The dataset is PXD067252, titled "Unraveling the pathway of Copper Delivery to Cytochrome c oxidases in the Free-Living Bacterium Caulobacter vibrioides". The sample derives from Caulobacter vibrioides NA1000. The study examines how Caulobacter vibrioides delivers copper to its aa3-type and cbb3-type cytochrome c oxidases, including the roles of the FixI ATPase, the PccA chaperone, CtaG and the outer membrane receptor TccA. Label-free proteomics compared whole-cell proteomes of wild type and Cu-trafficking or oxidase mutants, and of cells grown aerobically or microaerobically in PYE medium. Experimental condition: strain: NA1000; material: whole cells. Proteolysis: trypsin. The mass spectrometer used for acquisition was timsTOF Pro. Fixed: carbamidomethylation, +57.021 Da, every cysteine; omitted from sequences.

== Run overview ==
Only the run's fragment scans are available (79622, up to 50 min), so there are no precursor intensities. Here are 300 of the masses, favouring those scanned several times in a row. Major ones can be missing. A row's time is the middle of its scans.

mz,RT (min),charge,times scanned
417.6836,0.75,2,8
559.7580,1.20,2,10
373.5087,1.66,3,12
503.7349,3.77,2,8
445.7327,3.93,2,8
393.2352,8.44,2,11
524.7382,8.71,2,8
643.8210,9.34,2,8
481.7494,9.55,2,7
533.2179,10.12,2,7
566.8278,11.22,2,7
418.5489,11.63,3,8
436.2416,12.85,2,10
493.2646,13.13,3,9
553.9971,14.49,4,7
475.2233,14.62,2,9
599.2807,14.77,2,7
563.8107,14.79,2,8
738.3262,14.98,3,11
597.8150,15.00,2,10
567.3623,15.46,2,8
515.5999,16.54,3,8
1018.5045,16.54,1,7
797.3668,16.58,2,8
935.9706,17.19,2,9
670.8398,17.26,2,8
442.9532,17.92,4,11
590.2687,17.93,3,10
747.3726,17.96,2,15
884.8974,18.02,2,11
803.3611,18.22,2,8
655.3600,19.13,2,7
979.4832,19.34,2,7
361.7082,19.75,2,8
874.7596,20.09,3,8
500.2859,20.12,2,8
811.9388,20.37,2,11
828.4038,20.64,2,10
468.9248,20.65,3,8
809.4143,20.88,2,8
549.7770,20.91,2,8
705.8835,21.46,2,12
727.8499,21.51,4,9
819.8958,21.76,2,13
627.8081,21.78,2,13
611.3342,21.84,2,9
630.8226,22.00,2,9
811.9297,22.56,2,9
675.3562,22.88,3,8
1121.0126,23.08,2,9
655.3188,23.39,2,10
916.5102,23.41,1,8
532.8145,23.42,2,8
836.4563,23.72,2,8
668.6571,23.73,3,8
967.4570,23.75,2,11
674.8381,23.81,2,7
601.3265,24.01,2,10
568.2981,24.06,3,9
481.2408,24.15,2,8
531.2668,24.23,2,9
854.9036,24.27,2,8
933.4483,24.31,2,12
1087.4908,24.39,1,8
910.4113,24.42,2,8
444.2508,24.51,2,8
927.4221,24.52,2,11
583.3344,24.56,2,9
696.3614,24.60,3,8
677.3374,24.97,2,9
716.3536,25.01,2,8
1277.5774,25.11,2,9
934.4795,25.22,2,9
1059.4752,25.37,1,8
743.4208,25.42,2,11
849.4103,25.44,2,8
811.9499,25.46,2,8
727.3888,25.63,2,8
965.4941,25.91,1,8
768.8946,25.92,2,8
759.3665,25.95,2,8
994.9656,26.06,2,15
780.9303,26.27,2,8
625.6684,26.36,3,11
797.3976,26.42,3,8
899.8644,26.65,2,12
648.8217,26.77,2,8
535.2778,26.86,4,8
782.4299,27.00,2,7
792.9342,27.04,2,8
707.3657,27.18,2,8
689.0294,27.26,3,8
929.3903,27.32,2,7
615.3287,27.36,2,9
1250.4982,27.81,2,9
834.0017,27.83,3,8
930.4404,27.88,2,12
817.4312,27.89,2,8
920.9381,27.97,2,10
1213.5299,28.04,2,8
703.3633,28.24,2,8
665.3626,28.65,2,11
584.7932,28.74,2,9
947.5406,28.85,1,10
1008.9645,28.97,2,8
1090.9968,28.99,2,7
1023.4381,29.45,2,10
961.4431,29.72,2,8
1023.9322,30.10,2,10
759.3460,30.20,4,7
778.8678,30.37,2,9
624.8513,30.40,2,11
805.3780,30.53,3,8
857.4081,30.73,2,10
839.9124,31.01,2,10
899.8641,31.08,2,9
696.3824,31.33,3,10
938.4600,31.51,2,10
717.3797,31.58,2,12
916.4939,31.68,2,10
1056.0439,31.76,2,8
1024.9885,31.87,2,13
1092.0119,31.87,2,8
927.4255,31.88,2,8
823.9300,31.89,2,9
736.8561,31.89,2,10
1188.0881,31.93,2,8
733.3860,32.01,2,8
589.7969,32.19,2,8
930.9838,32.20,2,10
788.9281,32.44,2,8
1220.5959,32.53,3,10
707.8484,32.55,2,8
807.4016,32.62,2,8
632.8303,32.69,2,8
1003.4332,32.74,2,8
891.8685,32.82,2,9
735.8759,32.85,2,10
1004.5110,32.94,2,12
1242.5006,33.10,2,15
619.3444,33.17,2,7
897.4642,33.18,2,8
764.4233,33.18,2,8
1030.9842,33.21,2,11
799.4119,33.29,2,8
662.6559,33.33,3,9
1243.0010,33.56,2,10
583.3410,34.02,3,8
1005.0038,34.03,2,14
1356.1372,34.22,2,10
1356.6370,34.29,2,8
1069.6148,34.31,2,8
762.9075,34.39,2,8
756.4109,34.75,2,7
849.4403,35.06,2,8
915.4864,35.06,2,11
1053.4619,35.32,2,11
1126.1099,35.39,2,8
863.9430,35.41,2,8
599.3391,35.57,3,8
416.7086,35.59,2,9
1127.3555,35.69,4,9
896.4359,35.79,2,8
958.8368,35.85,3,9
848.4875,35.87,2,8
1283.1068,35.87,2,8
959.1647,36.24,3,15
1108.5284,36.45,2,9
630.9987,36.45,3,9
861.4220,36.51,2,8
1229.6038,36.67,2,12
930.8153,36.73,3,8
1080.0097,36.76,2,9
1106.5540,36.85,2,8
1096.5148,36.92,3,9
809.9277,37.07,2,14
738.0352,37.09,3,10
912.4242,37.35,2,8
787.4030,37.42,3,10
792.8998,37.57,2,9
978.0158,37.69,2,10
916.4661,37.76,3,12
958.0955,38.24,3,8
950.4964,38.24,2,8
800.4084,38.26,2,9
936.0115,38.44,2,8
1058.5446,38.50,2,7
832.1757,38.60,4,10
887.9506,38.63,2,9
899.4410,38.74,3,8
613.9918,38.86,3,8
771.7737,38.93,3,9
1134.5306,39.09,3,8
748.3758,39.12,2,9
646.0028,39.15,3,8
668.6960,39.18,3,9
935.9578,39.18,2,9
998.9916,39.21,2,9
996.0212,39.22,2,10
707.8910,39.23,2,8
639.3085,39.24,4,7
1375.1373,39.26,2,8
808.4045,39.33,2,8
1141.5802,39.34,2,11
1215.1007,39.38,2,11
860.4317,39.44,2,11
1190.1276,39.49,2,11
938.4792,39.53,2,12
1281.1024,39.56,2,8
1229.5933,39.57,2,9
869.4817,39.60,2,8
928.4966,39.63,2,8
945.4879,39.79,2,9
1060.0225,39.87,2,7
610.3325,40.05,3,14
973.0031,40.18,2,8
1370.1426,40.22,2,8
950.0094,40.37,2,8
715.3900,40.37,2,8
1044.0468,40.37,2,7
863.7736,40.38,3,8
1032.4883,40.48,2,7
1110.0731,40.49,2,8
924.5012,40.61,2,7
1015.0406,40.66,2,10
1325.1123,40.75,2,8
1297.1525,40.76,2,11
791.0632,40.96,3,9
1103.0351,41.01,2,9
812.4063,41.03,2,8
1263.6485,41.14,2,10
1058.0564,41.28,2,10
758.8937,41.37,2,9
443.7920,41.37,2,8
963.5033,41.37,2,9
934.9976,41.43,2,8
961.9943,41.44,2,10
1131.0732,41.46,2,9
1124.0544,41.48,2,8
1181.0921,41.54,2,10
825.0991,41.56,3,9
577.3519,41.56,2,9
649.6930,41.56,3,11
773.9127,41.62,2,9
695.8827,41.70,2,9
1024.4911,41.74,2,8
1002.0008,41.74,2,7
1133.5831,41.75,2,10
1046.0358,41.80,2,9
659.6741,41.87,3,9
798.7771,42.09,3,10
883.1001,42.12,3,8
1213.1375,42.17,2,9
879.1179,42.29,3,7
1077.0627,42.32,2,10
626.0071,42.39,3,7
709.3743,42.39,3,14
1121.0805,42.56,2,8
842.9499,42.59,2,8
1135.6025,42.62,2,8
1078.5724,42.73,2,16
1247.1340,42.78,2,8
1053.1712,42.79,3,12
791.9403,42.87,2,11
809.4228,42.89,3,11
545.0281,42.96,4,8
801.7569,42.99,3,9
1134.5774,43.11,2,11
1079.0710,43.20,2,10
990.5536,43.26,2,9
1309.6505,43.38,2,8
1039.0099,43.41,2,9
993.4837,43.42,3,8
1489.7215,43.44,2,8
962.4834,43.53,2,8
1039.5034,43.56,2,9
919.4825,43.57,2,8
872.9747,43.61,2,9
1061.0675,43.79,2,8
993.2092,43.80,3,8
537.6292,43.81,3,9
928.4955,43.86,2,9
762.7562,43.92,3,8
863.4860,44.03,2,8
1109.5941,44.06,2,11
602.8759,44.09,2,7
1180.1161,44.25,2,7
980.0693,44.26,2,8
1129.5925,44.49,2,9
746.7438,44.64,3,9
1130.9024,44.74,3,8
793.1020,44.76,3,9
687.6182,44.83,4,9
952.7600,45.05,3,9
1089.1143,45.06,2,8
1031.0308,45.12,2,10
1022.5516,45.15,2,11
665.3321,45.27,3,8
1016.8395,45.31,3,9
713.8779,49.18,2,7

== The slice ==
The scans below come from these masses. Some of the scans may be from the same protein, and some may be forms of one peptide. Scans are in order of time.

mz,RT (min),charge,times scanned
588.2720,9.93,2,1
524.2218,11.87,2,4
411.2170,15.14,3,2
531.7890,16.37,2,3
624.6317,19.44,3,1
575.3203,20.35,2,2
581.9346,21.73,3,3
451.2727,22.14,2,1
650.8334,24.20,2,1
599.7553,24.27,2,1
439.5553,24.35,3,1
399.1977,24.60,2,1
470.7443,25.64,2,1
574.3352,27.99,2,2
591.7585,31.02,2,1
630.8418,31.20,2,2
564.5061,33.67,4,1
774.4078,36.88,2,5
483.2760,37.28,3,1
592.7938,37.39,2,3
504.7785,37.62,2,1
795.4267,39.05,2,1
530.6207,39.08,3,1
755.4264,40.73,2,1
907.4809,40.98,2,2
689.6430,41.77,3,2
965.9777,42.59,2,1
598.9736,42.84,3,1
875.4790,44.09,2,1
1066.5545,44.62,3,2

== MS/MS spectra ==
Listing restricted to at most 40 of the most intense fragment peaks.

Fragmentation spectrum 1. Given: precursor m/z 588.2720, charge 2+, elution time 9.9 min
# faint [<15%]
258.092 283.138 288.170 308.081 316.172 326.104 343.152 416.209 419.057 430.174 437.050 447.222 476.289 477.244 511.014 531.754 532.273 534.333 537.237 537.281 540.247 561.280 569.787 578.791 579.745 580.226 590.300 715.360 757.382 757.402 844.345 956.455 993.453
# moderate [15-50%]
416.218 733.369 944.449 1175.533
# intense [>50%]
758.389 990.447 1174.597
Assigned peaks:
ion	m/z
b3	283.14
y5	476.29
p-NH3^2	579.75
y7-H2O	715.36
y7	733.37
y9	990.45
p	1175.53
Hits:
1. NAPCPCGSGKK - 90%
From: Protein translocase subunit SecA (secA, B8H392)

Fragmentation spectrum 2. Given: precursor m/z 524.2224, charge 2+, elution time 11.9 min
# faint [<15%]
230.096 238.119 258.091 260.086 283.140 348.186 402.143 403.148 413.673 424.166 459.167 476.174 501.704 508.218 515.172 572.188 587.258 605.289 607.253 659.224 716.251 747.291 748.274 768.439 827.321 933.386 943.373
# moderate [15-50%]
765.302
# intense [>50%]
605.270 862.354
Relative to scan 1, this peptide measures about 128.10 Da lighter. The peaks in common include scan 1's b3. Shifted by that mass: scan 1's y5 to 348.19 (y4 here), y7 to 605.27 (y6 here), y9 to 862.35 (y8 here).
Assigned peaks:
ion	m/z
PC-CO internal	230.10
PC internal	258.09
b3	283.14
y4	348.19
PCGS internal	402.14
PCGSG internal	459.17
y5	508.22
PCPC internal	515.17
y6-H2O	587.26
y6	605.27
PCPCGS internal	659.22
y7-H2O	747.29
y7-NH3	748.27
y7	765.30
y8	862.35
y9	933.39
Hits:
1. NAPCPCGSGK - 99%
From: Protein translocase subunit SecA (secA, B8H392)

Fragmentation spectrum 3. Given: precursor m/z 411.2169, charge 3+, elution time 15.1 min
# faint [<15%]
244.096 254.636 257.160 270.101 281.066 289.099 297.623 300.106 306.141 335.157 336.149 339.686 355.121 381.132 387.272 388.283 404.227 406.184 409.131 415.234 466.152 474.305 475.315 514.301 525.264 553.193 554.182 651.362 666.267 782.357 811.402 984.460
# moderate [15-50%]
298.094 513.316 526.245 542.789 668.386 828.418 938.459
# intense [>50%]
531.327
Assigned peaks:
ion	m/z
y2-NH3	257.16
QC internal	289.10
CHG internal	355.12
y3	387.27
b3	404.23
y4	474.31
y5-H2O	513.32
y5-NH3	514.30
y5	531.33
y9^2	542.79
y6-NH3	651.36
y6	668.39
y7	828.42
y8-H2O	938.46
Hits:
1. FKQCHGSLVR - 99%
From: Protein translocase subunit SecA (secA, B8H392)

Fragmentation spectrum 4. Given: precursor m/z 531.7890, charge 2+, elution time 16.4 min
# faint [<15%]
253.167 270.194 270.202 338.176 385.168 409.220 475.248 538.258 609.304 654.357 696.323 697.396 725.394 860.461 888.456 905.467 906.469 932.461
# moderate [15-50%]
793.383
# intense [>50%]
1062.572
Assigned peaks:
ion	m/z
b2-NH3	253.17
b2	270.19
y2	338.18
y3	409.22
y8^2	475.25
y4	538.26
y5	609.30
b6	654.36
y6	696.32
a7	697.40
b7	725.39
y7	793.38
a8	860.46
b8	888.46
y8-NH3	932.46
p	1062.57
Hits:
1. LRPSAEAYR - 99%
From: PDZ domain family protein (CCNA_00150, A0A0H3C2W3)

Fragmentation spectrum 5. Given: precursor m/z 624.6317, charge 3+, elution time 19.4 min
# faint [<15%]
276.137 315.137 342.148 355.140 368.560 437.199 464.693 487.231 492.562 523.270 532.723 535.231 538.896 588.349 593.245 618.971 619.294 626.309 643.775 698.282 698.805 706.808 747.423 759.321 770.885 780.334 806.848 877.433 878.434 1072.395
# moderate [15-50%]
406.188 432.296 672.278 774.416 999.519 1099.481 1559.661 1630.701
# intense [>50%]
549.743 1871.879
Assigned peaks:
ion	m/z
FQ internal	276.14
y3	406.19
y4	535.23
y10^2	549.74
b5	588.35
y5	672.28
y13-NH3^2	698.28
y13^2	706.81
y6	759.32
b7	774.42
y14^2	780.33
y15-H2O^2	806.85
b10	999.52
y14	1559.66
y15	1630.70
p	1871.88
Hits:
1. KIAFQGEPGANSHEACR - 99%
From: prephenate dehydratase (CCNA_03028, A0A0H3CAK0)

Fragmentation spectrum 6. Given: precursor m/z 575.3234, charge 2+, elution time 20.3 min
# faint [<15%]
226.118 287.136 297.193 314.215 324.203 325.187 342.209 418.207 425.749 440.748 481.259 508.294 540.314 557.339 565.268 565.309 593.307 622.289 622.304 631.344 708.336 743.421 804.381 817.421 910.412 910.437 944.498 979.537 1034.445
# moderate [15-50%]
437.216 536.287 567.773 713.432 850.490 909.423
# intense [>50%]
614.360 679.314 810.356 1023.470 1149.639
Assigned peaks:
ion	m/z
y8^2	425.75
b4	437.22
y9-H2O^2	481.26
b5	536.29
y5-NH3	540.31
y5	557.34
a6	565.31
b6	593.31
y6	614.36
y7	713.43
y8	850.49
y9	979.54
p	1149.64
Hits:
1. AVEHVGPSVVR - 99%
From: DegQ-family trypsin-like serine prototease (CCNA_00738, A0A0H3C5F5)
Another precursor seems to contribute: KNVMGGFNER/2 at m/z 576.29, with y3 418.21, y6 679.31, y7 810.36, y8 909.42, y9 1023.47

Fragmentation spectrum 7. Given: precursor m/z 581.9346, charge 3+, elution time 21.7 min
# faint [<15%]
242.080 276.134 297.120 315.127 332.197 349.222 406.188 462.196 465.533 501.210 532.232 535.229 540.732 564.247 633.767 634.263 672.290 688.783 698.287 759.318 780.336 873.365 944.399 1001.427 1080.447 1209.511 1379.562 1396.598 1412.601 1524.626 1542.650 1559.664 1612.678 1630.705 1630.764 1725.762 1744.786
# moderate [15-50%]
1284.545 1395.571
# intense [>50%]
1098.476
Relative to scan 5, the neutral mass is about 128.09 Da lighter. Shared peaks include that scan's y3, y4, y5, y6, y14, y14^2 and y15.
Assigned peaks:
ion	m/z
FQ internal	276.13
b3	332.20
y3	406.19
FQGE internal	462.20
y9^2	501.21
y4	535.23
y10-H2O^2	540.73
y12-H2O^2	633.77
y12-NH3^2	634.26
y5	672.29
y13-NH3^2	698.29
y6	759.32
y14^2	780.34
y7	873.37
y8	944.40
y9	1001.43
y10	1098.48
y11-H2O	1209.51
y12	1284.55
y13-NH3	1395.57
y13	1412.60
y14-NH3	1542.65
y14	1559.66
y15-H2O	1612.68
y15	1630.71
Hits:
1. IAFQGEPGANSHEACR - 99%
From: prephenate dehydratase (CCNA_03028, A0A0H3CAK0)

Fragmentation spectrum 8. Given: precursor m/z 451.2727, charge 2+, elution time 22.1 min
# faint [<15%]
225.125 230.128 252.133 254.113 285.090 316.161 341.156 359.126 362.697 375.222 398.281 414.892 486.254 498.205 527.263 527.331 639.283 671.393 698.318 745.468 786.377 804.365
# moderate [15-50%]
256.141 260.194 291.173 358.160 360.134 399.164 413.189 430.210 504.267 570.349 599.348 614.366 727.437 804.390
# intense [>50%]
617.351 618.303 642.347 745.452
Assigned peaks:
ion	m/z
y2	260.19
LED internal	358.16
y3	375.22
b4	398.28
y4-H2O	486.25
y4	504.27
y5-H2O	599.35
y5	617.35
b6	642.35
y6-H2O	727.44
y6	745.45
Hits:
1. GVKLEDIK - 99%
From: prephenate dehydratase (CCNA_03028, A0A0H3CAK0)

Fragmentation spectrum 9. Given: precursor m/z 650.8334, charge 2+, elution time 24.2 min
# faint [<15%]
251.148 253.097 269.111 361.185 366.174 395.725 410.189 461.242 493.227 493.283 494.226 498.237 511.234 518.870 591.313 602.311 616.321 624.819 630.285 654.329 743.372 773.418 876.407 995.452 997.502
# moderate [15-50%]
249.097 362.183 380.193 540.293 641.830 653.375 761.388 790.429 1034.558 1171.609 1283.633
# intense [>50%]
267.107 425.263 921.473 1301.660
Assigned peaks:
ion	m/z
b2-H2O	249.10
HL internal	251.15
b2	267.11
b3-H2O	362.18
b3	380.19
y6^2	395.73
y3	425.26
y7^2	461.24
b4-H2O	493.23
b8-H2O^2	498.24
b4	511.23
y4	540.29
b5-H2O	630.29
p-H2O^2	641.83
y5	653.38
b6-H2O	743.37
b6	761.39
y6-NH3	773.42
y6	790.43
b7	876.41
y7	921.47
b8-H2O	995.45
y8	1034.56
y9	1171.61
Hits:
1. EHLMHLDHLR - 99%
From: Protein translocase subunit SecA (secA, B8H392)

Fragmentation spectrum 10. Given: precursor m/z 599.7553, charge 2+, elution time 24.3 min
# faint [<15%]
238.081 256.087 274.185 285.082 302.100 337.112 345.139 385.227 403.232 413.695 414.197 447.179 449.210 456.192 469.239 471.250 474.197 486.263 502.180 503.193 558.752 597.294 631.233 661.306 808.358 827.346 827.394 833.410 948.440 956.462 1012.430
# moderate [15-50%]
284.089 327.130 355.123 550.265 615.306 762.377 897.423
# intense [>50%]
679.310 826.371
Assigned peaks:
ion	m/z
y2	274.19
b3-H2O	284.09
b3	302.10
b4-H2O	355.12
y3-H2O	385.23
y3	403.23
y6^2	413.70
y7^2	449.21
y4	550.27
y5-CH4SO	615.31
b6-H2O	631.23
y5-H2O	661.31
y5	679.31
y6-CH4SO	762.38
y6-H2O	808.36
y6	826.37
y7	897.42
y8-CH4SO	948.44
y8	1012.43
Hits:
1. EGDAFEM(ox)EVR - 99%
From: PDZ domain family protein (CCNA_00150, A0A0H3C2W3)

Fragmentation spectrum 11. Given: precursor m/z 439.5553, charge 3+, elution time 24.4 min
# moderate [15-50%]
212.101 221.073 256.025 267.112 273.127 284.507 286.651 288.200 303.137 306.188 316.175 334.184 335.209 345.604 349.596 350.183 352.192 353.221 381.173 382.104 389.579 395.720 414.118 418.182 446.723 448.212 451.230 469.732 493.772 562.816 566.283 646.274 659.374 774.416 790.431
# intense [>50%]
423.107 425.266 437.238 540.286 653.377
Against scan 9, this peptide measures about 15.99 Da heavier. The peaks in common include scan 9's b2, y3, y4, y5, y6 and y6^2.
Assigned peaks:
ion	m/z
b2	267.11
y2	288.20
a3	352.19
y6^2	395.72
y3	425.27
y4	540.29
b5-H2O	646.27
y5	653.38
y6	790.43
Hits:
1. EHLM(ox)HLDHLR - 99%
From: Protein translocase subunit SecA (secA, B8H392)

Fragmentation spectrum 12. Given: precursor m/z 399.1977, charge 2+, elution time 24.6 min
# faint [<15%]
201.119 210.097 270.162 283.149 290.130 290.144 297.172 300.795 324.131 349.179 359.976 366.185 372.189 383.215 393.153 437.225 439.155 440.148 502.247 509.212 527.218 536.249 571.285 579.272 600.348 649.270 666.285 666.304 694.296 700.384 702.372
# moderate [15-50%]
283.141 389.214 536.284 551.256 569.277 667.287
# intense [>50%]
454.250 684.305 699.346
Assigned peaks: nothing assigned
Hits: no confident match

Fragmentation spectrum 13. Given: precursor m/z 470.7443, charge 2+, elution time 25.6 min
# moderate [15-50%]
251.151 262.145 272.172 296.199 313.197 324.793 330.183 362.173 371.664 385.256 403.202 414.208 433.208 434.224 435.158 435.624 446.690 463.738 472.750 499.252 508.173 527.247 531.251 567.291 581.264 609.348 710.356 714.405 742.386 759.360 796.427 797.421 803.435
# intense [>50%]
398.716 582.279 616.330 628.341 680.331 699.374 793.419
Assigned peaks:
ion	m/z
y4	434.22
y5	581.26
y6-CH4SO	616.33
y6	680.33
y7	793.42
Hits:
1. FLVM(ox)TADK - 99%
From: prephenate dehydratase (CCNA_03028, A0A0H3CAK0)

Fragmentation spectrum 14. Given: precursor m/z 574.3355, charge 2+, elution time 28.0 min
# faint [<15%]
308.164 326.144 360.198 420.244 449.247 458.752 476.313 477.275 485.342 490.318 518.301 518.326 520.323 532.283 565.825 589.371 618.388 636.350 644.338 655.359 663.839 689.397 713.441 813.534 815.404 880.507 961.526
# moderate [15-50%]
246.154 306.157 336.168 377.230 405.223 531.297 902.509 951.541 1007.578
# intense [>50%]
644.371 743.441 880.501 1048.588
Assigned peaks:
ion	m/z
y2	246.15
PAH internal	306.16
a4	377.23
b4	405.22
y5	531.30
p-NH3^2	565.83
y6	644.37
y7	743.44
y8	880.50
b9	902.51
y9	951.54
y10	1048.59
Hits:
1. VPAHVLGLDAR - 99%
From: PDZ domain family protein (CCNA_00150, A0A0H3C2W3)

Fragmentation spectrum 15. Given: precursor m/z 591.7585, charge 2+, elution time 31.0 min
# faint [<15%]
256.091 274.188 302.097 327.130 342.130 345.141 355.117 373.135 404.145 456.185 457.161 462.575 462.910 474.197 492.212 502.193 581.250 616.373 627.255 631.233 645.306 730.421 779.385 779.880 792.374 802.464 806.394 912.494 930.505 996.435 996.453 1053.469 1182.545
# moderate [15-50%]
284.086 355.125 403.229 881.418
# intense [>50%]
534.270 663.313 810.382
Relative to scan 10, this peptide measures about 15.99 Da lighter. The peaks in common include scan 10's b3, y2 and y3. Shifted by that mass: scan 10's y4 to 534.27, y5 to 663.31, y6 to 810.38, y7 to 881.42, y8 to 996.45.
Assigned peaks:
ion	m/z
y2	274.19
b3-H2O	284.09
b3	302.10
a4	345.14
b4-H2O	355.13
b4	373.14
y3	403.23
b5-H2O	502.19
y4	534.27
b6-H2O	631.23
y5-H2O	645.31
y5	663.31
y6-H2O	792.37
y6	810.38
y7	881.42
y8	996.45
y9	1053.47
Hits:
1. EGDAFEMEVR - 99%
From: PDZ domain family protein (CCNA_00150, A0A0H3C2W3)

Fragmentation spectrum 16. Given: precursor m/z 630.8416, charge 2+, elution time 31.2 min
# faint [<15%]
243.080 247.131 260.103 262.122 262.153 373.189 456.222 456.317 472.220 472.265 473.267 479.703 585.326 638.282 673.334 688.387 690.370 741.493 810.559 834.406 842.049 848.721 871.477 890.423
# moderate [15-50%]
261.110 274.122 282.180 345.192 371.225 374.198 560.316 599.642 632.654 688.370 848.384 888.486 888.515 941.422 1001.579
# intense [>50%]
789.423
Assigned peaks:
ion	m/z
b2	260.10
a3	345.19
b3	373.19
b4	472.27
y6	560.32
y8	688.37
y9	789.42
y10-NH3	871.48
y10	888.49
y11	1001.58
Hits:
1. VCIVTGAASGLGR - 90%
From: D-xylose 1-dehydrogenase (CCNA_03279, A0A0H3CBY5)

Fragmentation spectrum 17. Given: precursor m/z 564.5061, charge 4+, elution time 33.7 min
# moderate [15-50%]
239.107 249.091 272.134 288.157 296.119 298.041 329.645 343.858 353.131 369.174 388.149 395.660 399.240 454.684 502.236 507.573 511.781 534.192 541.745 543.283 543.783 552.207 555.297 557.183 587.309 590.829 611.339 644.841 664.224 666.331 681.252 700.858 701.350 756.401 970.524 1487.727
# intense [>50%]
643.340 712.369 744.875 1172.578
Assigned peaks:
ion	m/z
b3-NH3	388.15
b4-H2O	534.19
y8^2	543.28
b4	552.21
y10-CH4SO^2	611.34
y10^2	643.34
b5-NH3	664.22
b5	681.25
y11^2	700.86
y7	970.52
y9	1172.58
y12	1487.73
Hits:
1. QEFM(ox)ESSDLSDIIHEM(ox)RR - 90%
From: Protein translocase subunit SecA (secA, B8H392)

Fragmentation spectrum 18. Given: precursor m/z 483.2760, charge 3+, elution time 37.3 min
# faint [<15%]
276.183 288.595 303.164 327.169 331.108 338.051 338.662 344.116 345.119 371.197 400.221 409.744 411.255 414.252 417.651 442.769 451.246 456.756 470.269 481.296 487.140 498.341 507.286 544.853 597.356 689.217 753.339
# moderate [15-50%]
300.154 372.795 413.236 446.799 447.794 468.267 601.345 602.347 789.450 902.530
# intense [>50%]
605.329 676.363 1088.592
Assigned peaks:
ion	m/z
IGE internal	300.15
y5^2	303.16
IGEL internal	413.24
y4-NH3	451.25
y4	468.27
y9-H2O^2	507.29
y11^2	601.35
y5	605.33
y6	676.36
y7	789.45
y8	902.53
y10	1088.59
Hits:
1. FVIGELLAHGHVR - 99%
From: DegQ-family trypsin-like serine prototease (CCNA_00738, A0A0H3C5F5)

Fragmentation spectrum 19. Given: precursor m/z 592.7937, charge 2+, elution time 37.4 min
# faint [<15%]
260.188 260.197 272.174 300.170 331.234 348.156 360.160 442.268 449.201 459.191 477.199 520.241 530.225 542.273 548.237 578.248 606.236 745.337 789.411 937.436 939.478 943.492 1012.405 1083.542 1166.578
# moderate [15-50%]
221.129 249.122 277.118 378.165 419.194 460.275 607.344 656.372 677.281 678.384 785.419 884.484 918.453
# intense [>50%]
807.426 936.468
Assigned peaks:
ion	m/z
a2	221.13
b2	249.12
y2	260.20
FE internal	277.12
y3	331.23
EAF internal	348.16
b3-H2O	360.16
b3	378.17
AFEA internal	419.19
y4-H2O	442.27
y4	460.28
FEEA internal	477.20
y9^2	542.27
b5	578.25
y5	607.34
y6	678.38
y7-H2O	789.41
y7	807.43
y8-H2O	918.45
y8	936.47
y9	1083.54
Hits:
1. TFEEAFEAIK - 99%
From: prephenate dehydratase (CCNA_03028, A0A0H3CAK0)

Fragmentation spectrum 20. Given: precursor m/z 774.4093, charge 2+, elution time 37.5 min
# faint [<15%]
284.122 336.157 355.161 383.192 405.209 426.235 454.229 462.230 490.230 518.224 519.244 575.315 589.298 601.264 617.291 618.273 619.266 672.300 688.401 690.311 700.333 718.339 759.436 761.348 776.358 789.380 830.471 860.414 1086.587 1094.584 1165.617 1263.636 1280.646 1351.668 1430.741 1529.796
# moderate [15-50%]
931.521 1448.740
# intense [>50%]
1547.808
Assigned peaks:
ion	m/z
PAD internal	284.12
AYT internal	336.16
PADA internal	355.16
b4	383.19
y3	405.21
a5	426.24
b5	454.23
y4	462.23
PADAY internal	518.22
y5	575.32
a6	589.30
b6	617.29
y6	688.40
b7-H2O	700.33
b7	718.34
y7	759.44
b8	789.38
y8	830.47
b9	860.41
y9	931.52
b11	1086.59
y10	1094.58
y11	1165.62
y12	1280.65
y14-H2O	1430.74
y14	1448.74
p	1547.81
Hits:
1. VPADAYTAAILGTER - 99%
From: PDZ domain family protein (CCNA_00150, A0A0H3C2W3)

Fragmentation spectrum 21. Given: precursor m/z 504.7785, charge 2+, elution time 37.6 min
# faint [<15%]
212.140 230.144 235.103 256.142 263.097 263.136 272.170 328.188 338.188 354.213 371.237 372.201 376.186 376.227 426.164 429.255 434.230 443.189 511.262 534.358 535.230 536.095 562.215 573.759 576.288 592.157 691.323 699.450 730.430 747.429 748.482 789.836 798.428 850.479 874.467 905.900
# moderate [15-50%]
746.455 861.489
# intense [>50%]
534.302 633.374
Assigned peaks:
ion	m/z
y2	272.17
DIV internal	328.19
y3-NH3	354.21
y3	371.24
b3	376.19
y4	534.30
y5	633.37
y6	746.46
y7	861.49
Hits:
1. FDIVYVPR - 99%
From: Polysaccharide secretin protein hfsD (hfsD, A0A0H3C9A5)

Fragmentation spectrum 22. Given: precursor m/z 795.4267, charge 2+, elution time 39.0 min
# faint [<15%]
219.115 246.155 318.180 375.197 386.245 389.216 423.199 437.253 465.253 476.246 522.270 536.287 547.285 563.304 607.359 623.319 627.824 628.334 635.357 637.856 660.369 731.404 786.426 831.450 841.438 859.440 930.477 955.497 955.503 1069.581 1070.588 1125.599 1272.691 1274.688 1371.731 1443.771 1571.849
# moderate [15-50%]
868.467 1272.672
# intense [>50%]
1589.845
Assigned peaks:
ion	m/z
b2	219.12
y2	246.16
b3	318.18
y3	375.20
a4	437.25
b4	465.25
y4	476.25
b5	522.27
y5	547.29
y11^2	563.30
a6	607.36
y12-H2O^2	627.82
y12-NH3^2	628.33
b6	635.36
y6	660.37
y7	731.40
p-H2O^2	786.43
a8	831.45
b8-H2O	841.44
b8	859.44
y8	868.47
b9	930.48
y9	955.50
y11	1125.60
y12	1272.67
y13	1371.73
p	1589.85
Hits:
1. FAVFGLSHALATEAR - 99%
From: D-xylose 1-dehydrogenase (CCNA_03279, A0A0H3CBY5)

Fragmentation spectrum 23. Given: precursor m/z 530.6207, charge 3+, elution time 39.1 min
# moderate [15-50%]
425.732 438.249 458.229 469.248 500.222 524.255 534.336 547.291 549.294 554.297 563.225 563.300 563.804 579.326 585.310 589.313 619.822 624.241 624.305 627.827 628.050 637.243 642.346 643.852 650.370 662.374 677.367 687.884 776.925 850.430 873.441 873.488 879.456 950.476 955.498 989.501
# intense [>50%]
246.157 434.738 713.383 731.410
The same neutral mass as scan 22, at another charge and at about the same time. The peaks in common include that scan's y2, y5, y7, y9 and y11^2.
Assigned peaks:
ion	m/z
y2	246.16
y8-H2O^2	425.73
y8^2	434.74
y4-H2O	458.23
y9-H2O^2	469.25
y5	547.29
y11-H2O^2	554.30
y11^2	563.30
y11^2 M+1	563.80
y12-H2O^2	627.83
y13-H2O^2	677.37
y7	731.41
y9	955.50
Hits:
1. FAVFGLSHALATEAR - 90%
From: D-xylose 1-dehydrogenase (CCNA_03279, A0A0H3CBY5)

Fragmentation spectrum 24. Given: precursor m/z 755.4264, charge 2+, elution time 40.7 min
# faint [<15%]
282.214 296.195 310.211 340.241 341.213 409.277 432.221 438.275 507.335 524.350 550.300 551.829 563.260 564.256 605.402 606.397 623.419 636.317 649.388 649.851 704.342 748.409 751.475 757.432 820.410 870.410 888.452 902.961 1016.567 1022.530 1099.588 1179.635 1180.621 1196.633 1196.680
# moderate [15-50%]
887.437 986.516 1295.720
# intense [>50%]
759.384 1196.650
Assigned peaks:
ion	m/z
b3-H2O	296.20
VPL internal	310.21
y4	432.22
PLVQ internal	438.28
b5	524.35
y10^2	550.30
y5	563.26
b6-H2O	605.40
b6	623.42
b7	751.48
y7	759.38
y8-NH3	870.41
y8	887.44
y9	986.52
y10	1099.59
y11-NH3	1179.64
y11	1196.65
y12	1295.72
Hits:
1. ITVPLVQPVMAADR - 99%
From: Polysaccharide secretin protein hfsD (hfsD, A0A0H3C9A5)

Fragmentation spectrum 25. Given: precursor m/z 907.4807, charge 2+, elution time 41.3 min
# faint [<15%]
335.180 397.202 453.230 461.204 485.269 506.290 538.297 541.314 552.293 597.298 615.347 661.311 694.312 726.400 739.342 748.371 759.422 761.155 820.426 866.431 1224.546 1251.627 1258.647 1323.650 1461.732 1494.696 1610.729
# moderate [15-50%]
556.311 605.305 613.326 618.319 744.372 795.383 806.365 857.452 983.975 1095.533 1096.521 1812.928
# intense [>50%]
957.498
Assigned peaks:
ion	m/z
b6-H2O	538.30
b6	556.31
b7	613.33
y6	618.32
b8	744.37
b9	857.45
y9	957.50
y12	1258.65
Hits:
1. SGVAQLGMIPIEN(deam)SIAGR - 40%
2. SGVAQLGMIPIENSIAGR(cit) - 30%
These differ only in where the modification sits.
From: prephenate dehydratase (CCNA_03028, A0A0H3CAK0), if the peptide is right

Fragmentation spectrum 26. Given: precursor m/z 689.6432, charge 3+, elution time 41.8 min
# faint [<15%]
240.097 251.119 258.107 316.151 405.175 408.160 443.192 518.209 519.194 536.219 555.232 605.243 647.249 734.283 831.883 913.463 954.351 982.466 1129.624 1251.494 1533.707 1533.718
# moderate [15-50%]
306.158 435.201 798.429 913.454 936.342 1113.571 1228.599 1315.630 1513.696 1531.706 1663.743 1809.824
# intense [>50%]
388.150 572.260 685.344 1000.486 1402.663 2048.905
Assigned peaks:
ion	m/z
b2-H2O	240.10
b2	258.11
y2	306.16
SDL internal	316.15
b3-NH3	388.15
b3	405.18
EFM internal	408.16
y3	435.20
b4-H2O	518.21
b4-NH3	519.19
b4	536.22
y4-NH3	555.23
y4	572.26
b5-H2O	647.25
y5	685.34
b6-H2O	734.28
y6	798.43
y14^2	831.88
y7	913.45
b8-H2O	936.34
b8	954.35
y8	1000.49
y9	1113.57
y10	1228.60
y11	1315.63
y12	1402.66
y13-H2O	1513.70
y13	1531.71
y15	1809.82
Hits:
1. QEFMESSDLSDIIHEMR - 99%
From: Protein translocase subunit SecA (secA, B8H392)

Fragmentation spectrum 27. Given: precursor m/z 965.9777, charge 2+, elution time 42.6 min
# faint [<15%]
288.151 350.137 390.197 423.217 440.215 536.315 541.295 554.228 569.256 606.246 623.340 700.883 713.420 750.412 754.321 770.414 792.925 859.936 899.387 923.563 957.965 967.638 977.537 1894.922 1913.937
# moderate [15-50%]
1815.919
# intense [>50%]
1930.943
Assigned peaks:
ion	m/z
b4	440.22
b5	569.26
y5	623.34
y6	770.41
y14^2	859.94
y15	1815.92
p	1930.94
Hits:
1. DPLNEYKTEAFSLFEK - 99%
From: Protein translocase subunit SecA (secA, B8H392)

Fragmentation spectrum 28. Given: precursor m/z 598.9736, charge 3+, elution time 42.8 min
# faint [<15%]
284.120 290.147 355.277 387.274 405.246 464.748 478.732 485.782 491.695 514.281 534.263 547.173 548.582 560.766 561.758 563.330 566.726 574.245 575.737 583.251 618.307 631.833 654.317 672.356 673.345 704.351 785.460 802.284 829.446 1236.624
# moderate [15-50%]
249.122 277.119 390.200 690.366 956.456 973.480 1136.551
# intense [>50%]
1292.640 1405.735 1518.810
Assigned peaks:
ion	m/z
a2	249.12
b2	277.12
y2	290.15
b3	390.20
y8-NH3^2	478.73
y10^2	618.31
y5-H2O	672.36
y5-NH3	673.35
y5	690.37
y8-NH3	956.46
y8	973.48
y9	1136.55
y11	1292.64
y12	1405.74
y13	1518.81
Hits:
1. FEILGVYPADPFRDR - 90%
From: prephenate dehydratase (CCNA_03028, A0A0H3CAK0)

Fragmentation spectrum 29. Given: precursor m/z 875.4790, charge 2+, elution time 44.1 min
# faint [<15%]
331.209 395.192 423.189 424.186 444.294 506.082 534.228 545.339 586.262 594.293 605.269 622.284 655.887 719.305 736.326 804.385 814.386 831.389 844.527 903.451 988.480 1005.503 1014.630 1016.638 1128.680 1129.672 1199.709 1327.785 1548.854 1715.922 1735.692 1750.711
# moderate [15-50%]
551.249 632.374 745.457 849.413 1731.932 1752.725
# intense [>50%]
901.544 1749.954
Assigned peaks:
ion	m/z
y6	745.46
y7	844.53
b7	849.41
y8	901.54
b9-NH3	988.48
b9	1005.50
Hits:
1. FQLM(ox)ANKGVKLEDIK - 60%
From: prephenate dehydratase (CCNA_03028, A0A0H3CAK0), if the peptide is right

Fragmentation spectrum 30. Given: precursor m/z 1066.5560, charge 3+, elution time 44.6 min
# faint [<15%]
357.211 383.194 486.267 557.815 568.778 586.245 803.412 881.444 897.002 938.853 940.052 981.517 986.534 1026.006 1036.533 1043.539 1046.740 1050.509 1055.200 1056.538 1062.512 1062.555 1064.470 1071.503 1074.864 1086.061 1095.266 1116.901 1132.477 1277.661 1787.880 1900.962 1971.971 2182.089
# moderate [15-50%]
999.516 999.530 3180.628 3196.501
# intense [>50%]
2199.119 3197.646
Assigned peaks:
ion	m/z
PADV internal	383.19
y4	486.27
y7	803.41
y17^2	897.00
y9-H2O	981.52
y9	999.53
b20^2	1043.54
b9	1050.51
b17	1787.88
b18	1900.96
b19	1971.97
b21-NH3	2182.09
b21	2199.12
p	3197.65
Hits:
1. TPLVDNIHCVNAAPADVLANIPVAM(ox)VPVDR - 90%
From: D-xylose 1-dehydrogenase (CCNA_03279, A0A0H3CBY5)

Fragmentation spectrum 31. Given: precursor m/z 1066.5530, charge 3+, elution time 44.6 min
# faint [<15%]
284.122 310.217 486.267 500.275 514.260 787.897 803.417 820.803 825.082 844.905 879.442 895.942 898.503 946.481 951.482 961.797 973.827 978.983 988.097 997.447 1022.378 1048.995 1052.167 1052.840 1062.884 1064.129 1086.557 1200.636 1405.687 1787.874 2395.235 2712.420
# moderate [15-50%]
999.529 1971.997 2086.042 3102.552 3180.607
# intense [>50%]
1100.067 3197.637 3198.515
The same precursor as scan 30 and at about the same time. The peaks in common include that scan's b17, b19, y4, y7 and y9.
Assigned peaks:
ion	m/z
PAD internal	284.12
y4	486.27
y7	803.42
b16^2	844.91
y9	999.53
b21^2	1100.07
b13	1405.69
b17	1787.87
b19	1972.00
b20	2086.04
b23	2395.24
p	3197.64
Hits:
1. TPLVDNIHCVNAAPADVLANIPVAM(ox)VPVDR - 90%
From: D-xylose 1-dehydrogenase (CCNA_03279, A0A0H3CBY5)

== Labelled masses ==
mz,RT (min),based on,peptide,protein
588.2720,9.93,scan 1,NAPCPCGSGKK,secA
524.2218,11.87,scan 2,NAPCPCGSGK,secA
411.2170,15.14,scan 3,FKQCHGSLVR,secA
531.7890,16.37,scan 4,LRPSAEAYR,PDZ domain family protein (A0A0H3C2W3)
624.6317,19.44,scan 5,KIAFQGEPGANSHEACR,prephenate dehydratase (A0A0H3CAK0)
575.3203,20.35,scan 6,AVEHVGPSVVR,DegQ-family trypsin-like serine prototease (A0A0H3C5F5)
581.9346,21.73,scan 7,IAFQGEPGANSHEACR,prephenate dehydratase (A0A0H3CAK0)
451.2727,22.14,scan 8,GVKLEDIK,prephenate dehydratase (A0A0H3CAK0)
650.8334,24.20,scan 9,EHLMHLDHLR,secA
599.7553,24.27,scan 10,EGDAFEM(ox)EVR,PDZ domain family protein (A0A0H3C2W3)
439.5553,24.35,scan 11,EHLM(ox)HLDHLR,secA
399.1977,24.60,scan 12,unknown,-
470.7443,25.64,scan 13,FLVM(ox)TADK,prephenate dehydratase (A0A0H3CAK0)
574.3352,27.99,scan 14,VPAHVLGLDAR,PDZ domain family protein (A0A0H3C2W3)
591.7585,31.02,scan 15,EGDAFEMEVR,PDZ domain family protein (A0A0H3C2W3)
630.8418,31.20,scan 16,VCIVTGAASGLGR,D-xylose 1-dehydrogenase (A0A0H3CBY5)
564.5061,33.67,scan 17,QEFM(ox)ESSDLSDIIHEM(ox)RR,secA
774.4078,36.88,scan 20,VPADAYTAAILGTER,PDZ domain family protein (A0A0H3C2W3)
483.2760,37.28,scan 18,FVIGELLAHGHVR,DegQ-family trypsin-like serine prototease (A0A0H3C5F5)
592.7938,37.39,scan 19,TFEEAFEAIK,prephenate dehydratase (A0A0H3CAK0)
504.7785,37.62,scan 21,FDIVYVPR,hfsD
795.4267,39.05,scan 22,FAVFGLSHALATEAR,D-xylose 1-dehydrogenase (A0A0H3CBY5)
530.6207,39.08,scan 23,FAVFGLSHALATEAR,D-xylose 1-dehydrogenase (A0A0H3CBY5)
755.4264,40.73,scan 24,ITVPLVQPVMAADR,hfsD
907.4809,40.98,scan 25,SGVAQLGMIPIEN(deam)SIAGR (only a guess),"prephenate dehydratase (A0A0H3CAK0), if the peptide is right"
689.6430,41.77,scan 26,QEFMESSDLSDIIHEMR,secA
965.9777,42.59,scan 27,DPLNEYKTEAFSLFEK,secA
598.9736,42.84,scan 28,FEILGVYPADPFRDR,prephenate dehydratase (A0A0H3CAK0)
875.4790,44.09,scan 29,FQLM(ox)ANKGVKLEDIK (uncertain),"prephenate dehydratase (A0A0H3CAK0), if the peptide is right"
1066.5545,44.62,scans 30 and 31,TPLVDNIHCVNAAPADVLANIPVAM(ox)VPVDR,D-xylose 1-dehydrogenase (A0A0H3CBY5)

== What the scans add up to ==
- Scans 1, 2, 3, 9, 11, 17, 26 and 27: 7 peptides of Protein translocase subunit SecA (secA, B8H392). These scans cover residues 676-693, 788-797, 809-824 and 903-923 of its 923 residues.
- Scans 4, 10, 14, 15 and 20: 4 peptides of PDZ domain family protein (CCNA_00150, A0A0H3C2W3). These scans cover residues 14-22, 39-53, 89-99 and 302-311 of its 325 residues.
- Scans 5, 7, 8, 13, 19 and 28: 6 peptides of prephenate dehydratase (CCNA_03028, A0A0H3CAK0). These scans cover residues 6-22, 35-44, 94-101, 176-183 and 267-281 of its 283 residues. Scans 25 and 29 may belong here too.
- Scans 6 and 18: 2 peptides of DegQ-family trypsin-like serine prototease (CCNA_00738, A0A0H3C5F5). These scans cover residues 66-76 and 249-261 of its 363 residues.
- Scans 16, 22, 23, 30 and 31: 3 peptides of D-xylose 1-dehydrogenase (CCNA_03279, A0A0H3CBY5). These scans cover residues 10-22, 162-176 and 192-221 of its 278 residues.
- Scans 21 and 24: 2 peptides of Polysaccharide secretin protein hfsD (hfsD, A0A0H3C9A5). These scans cover residues 86-99 and 208-215 of its 246 residues.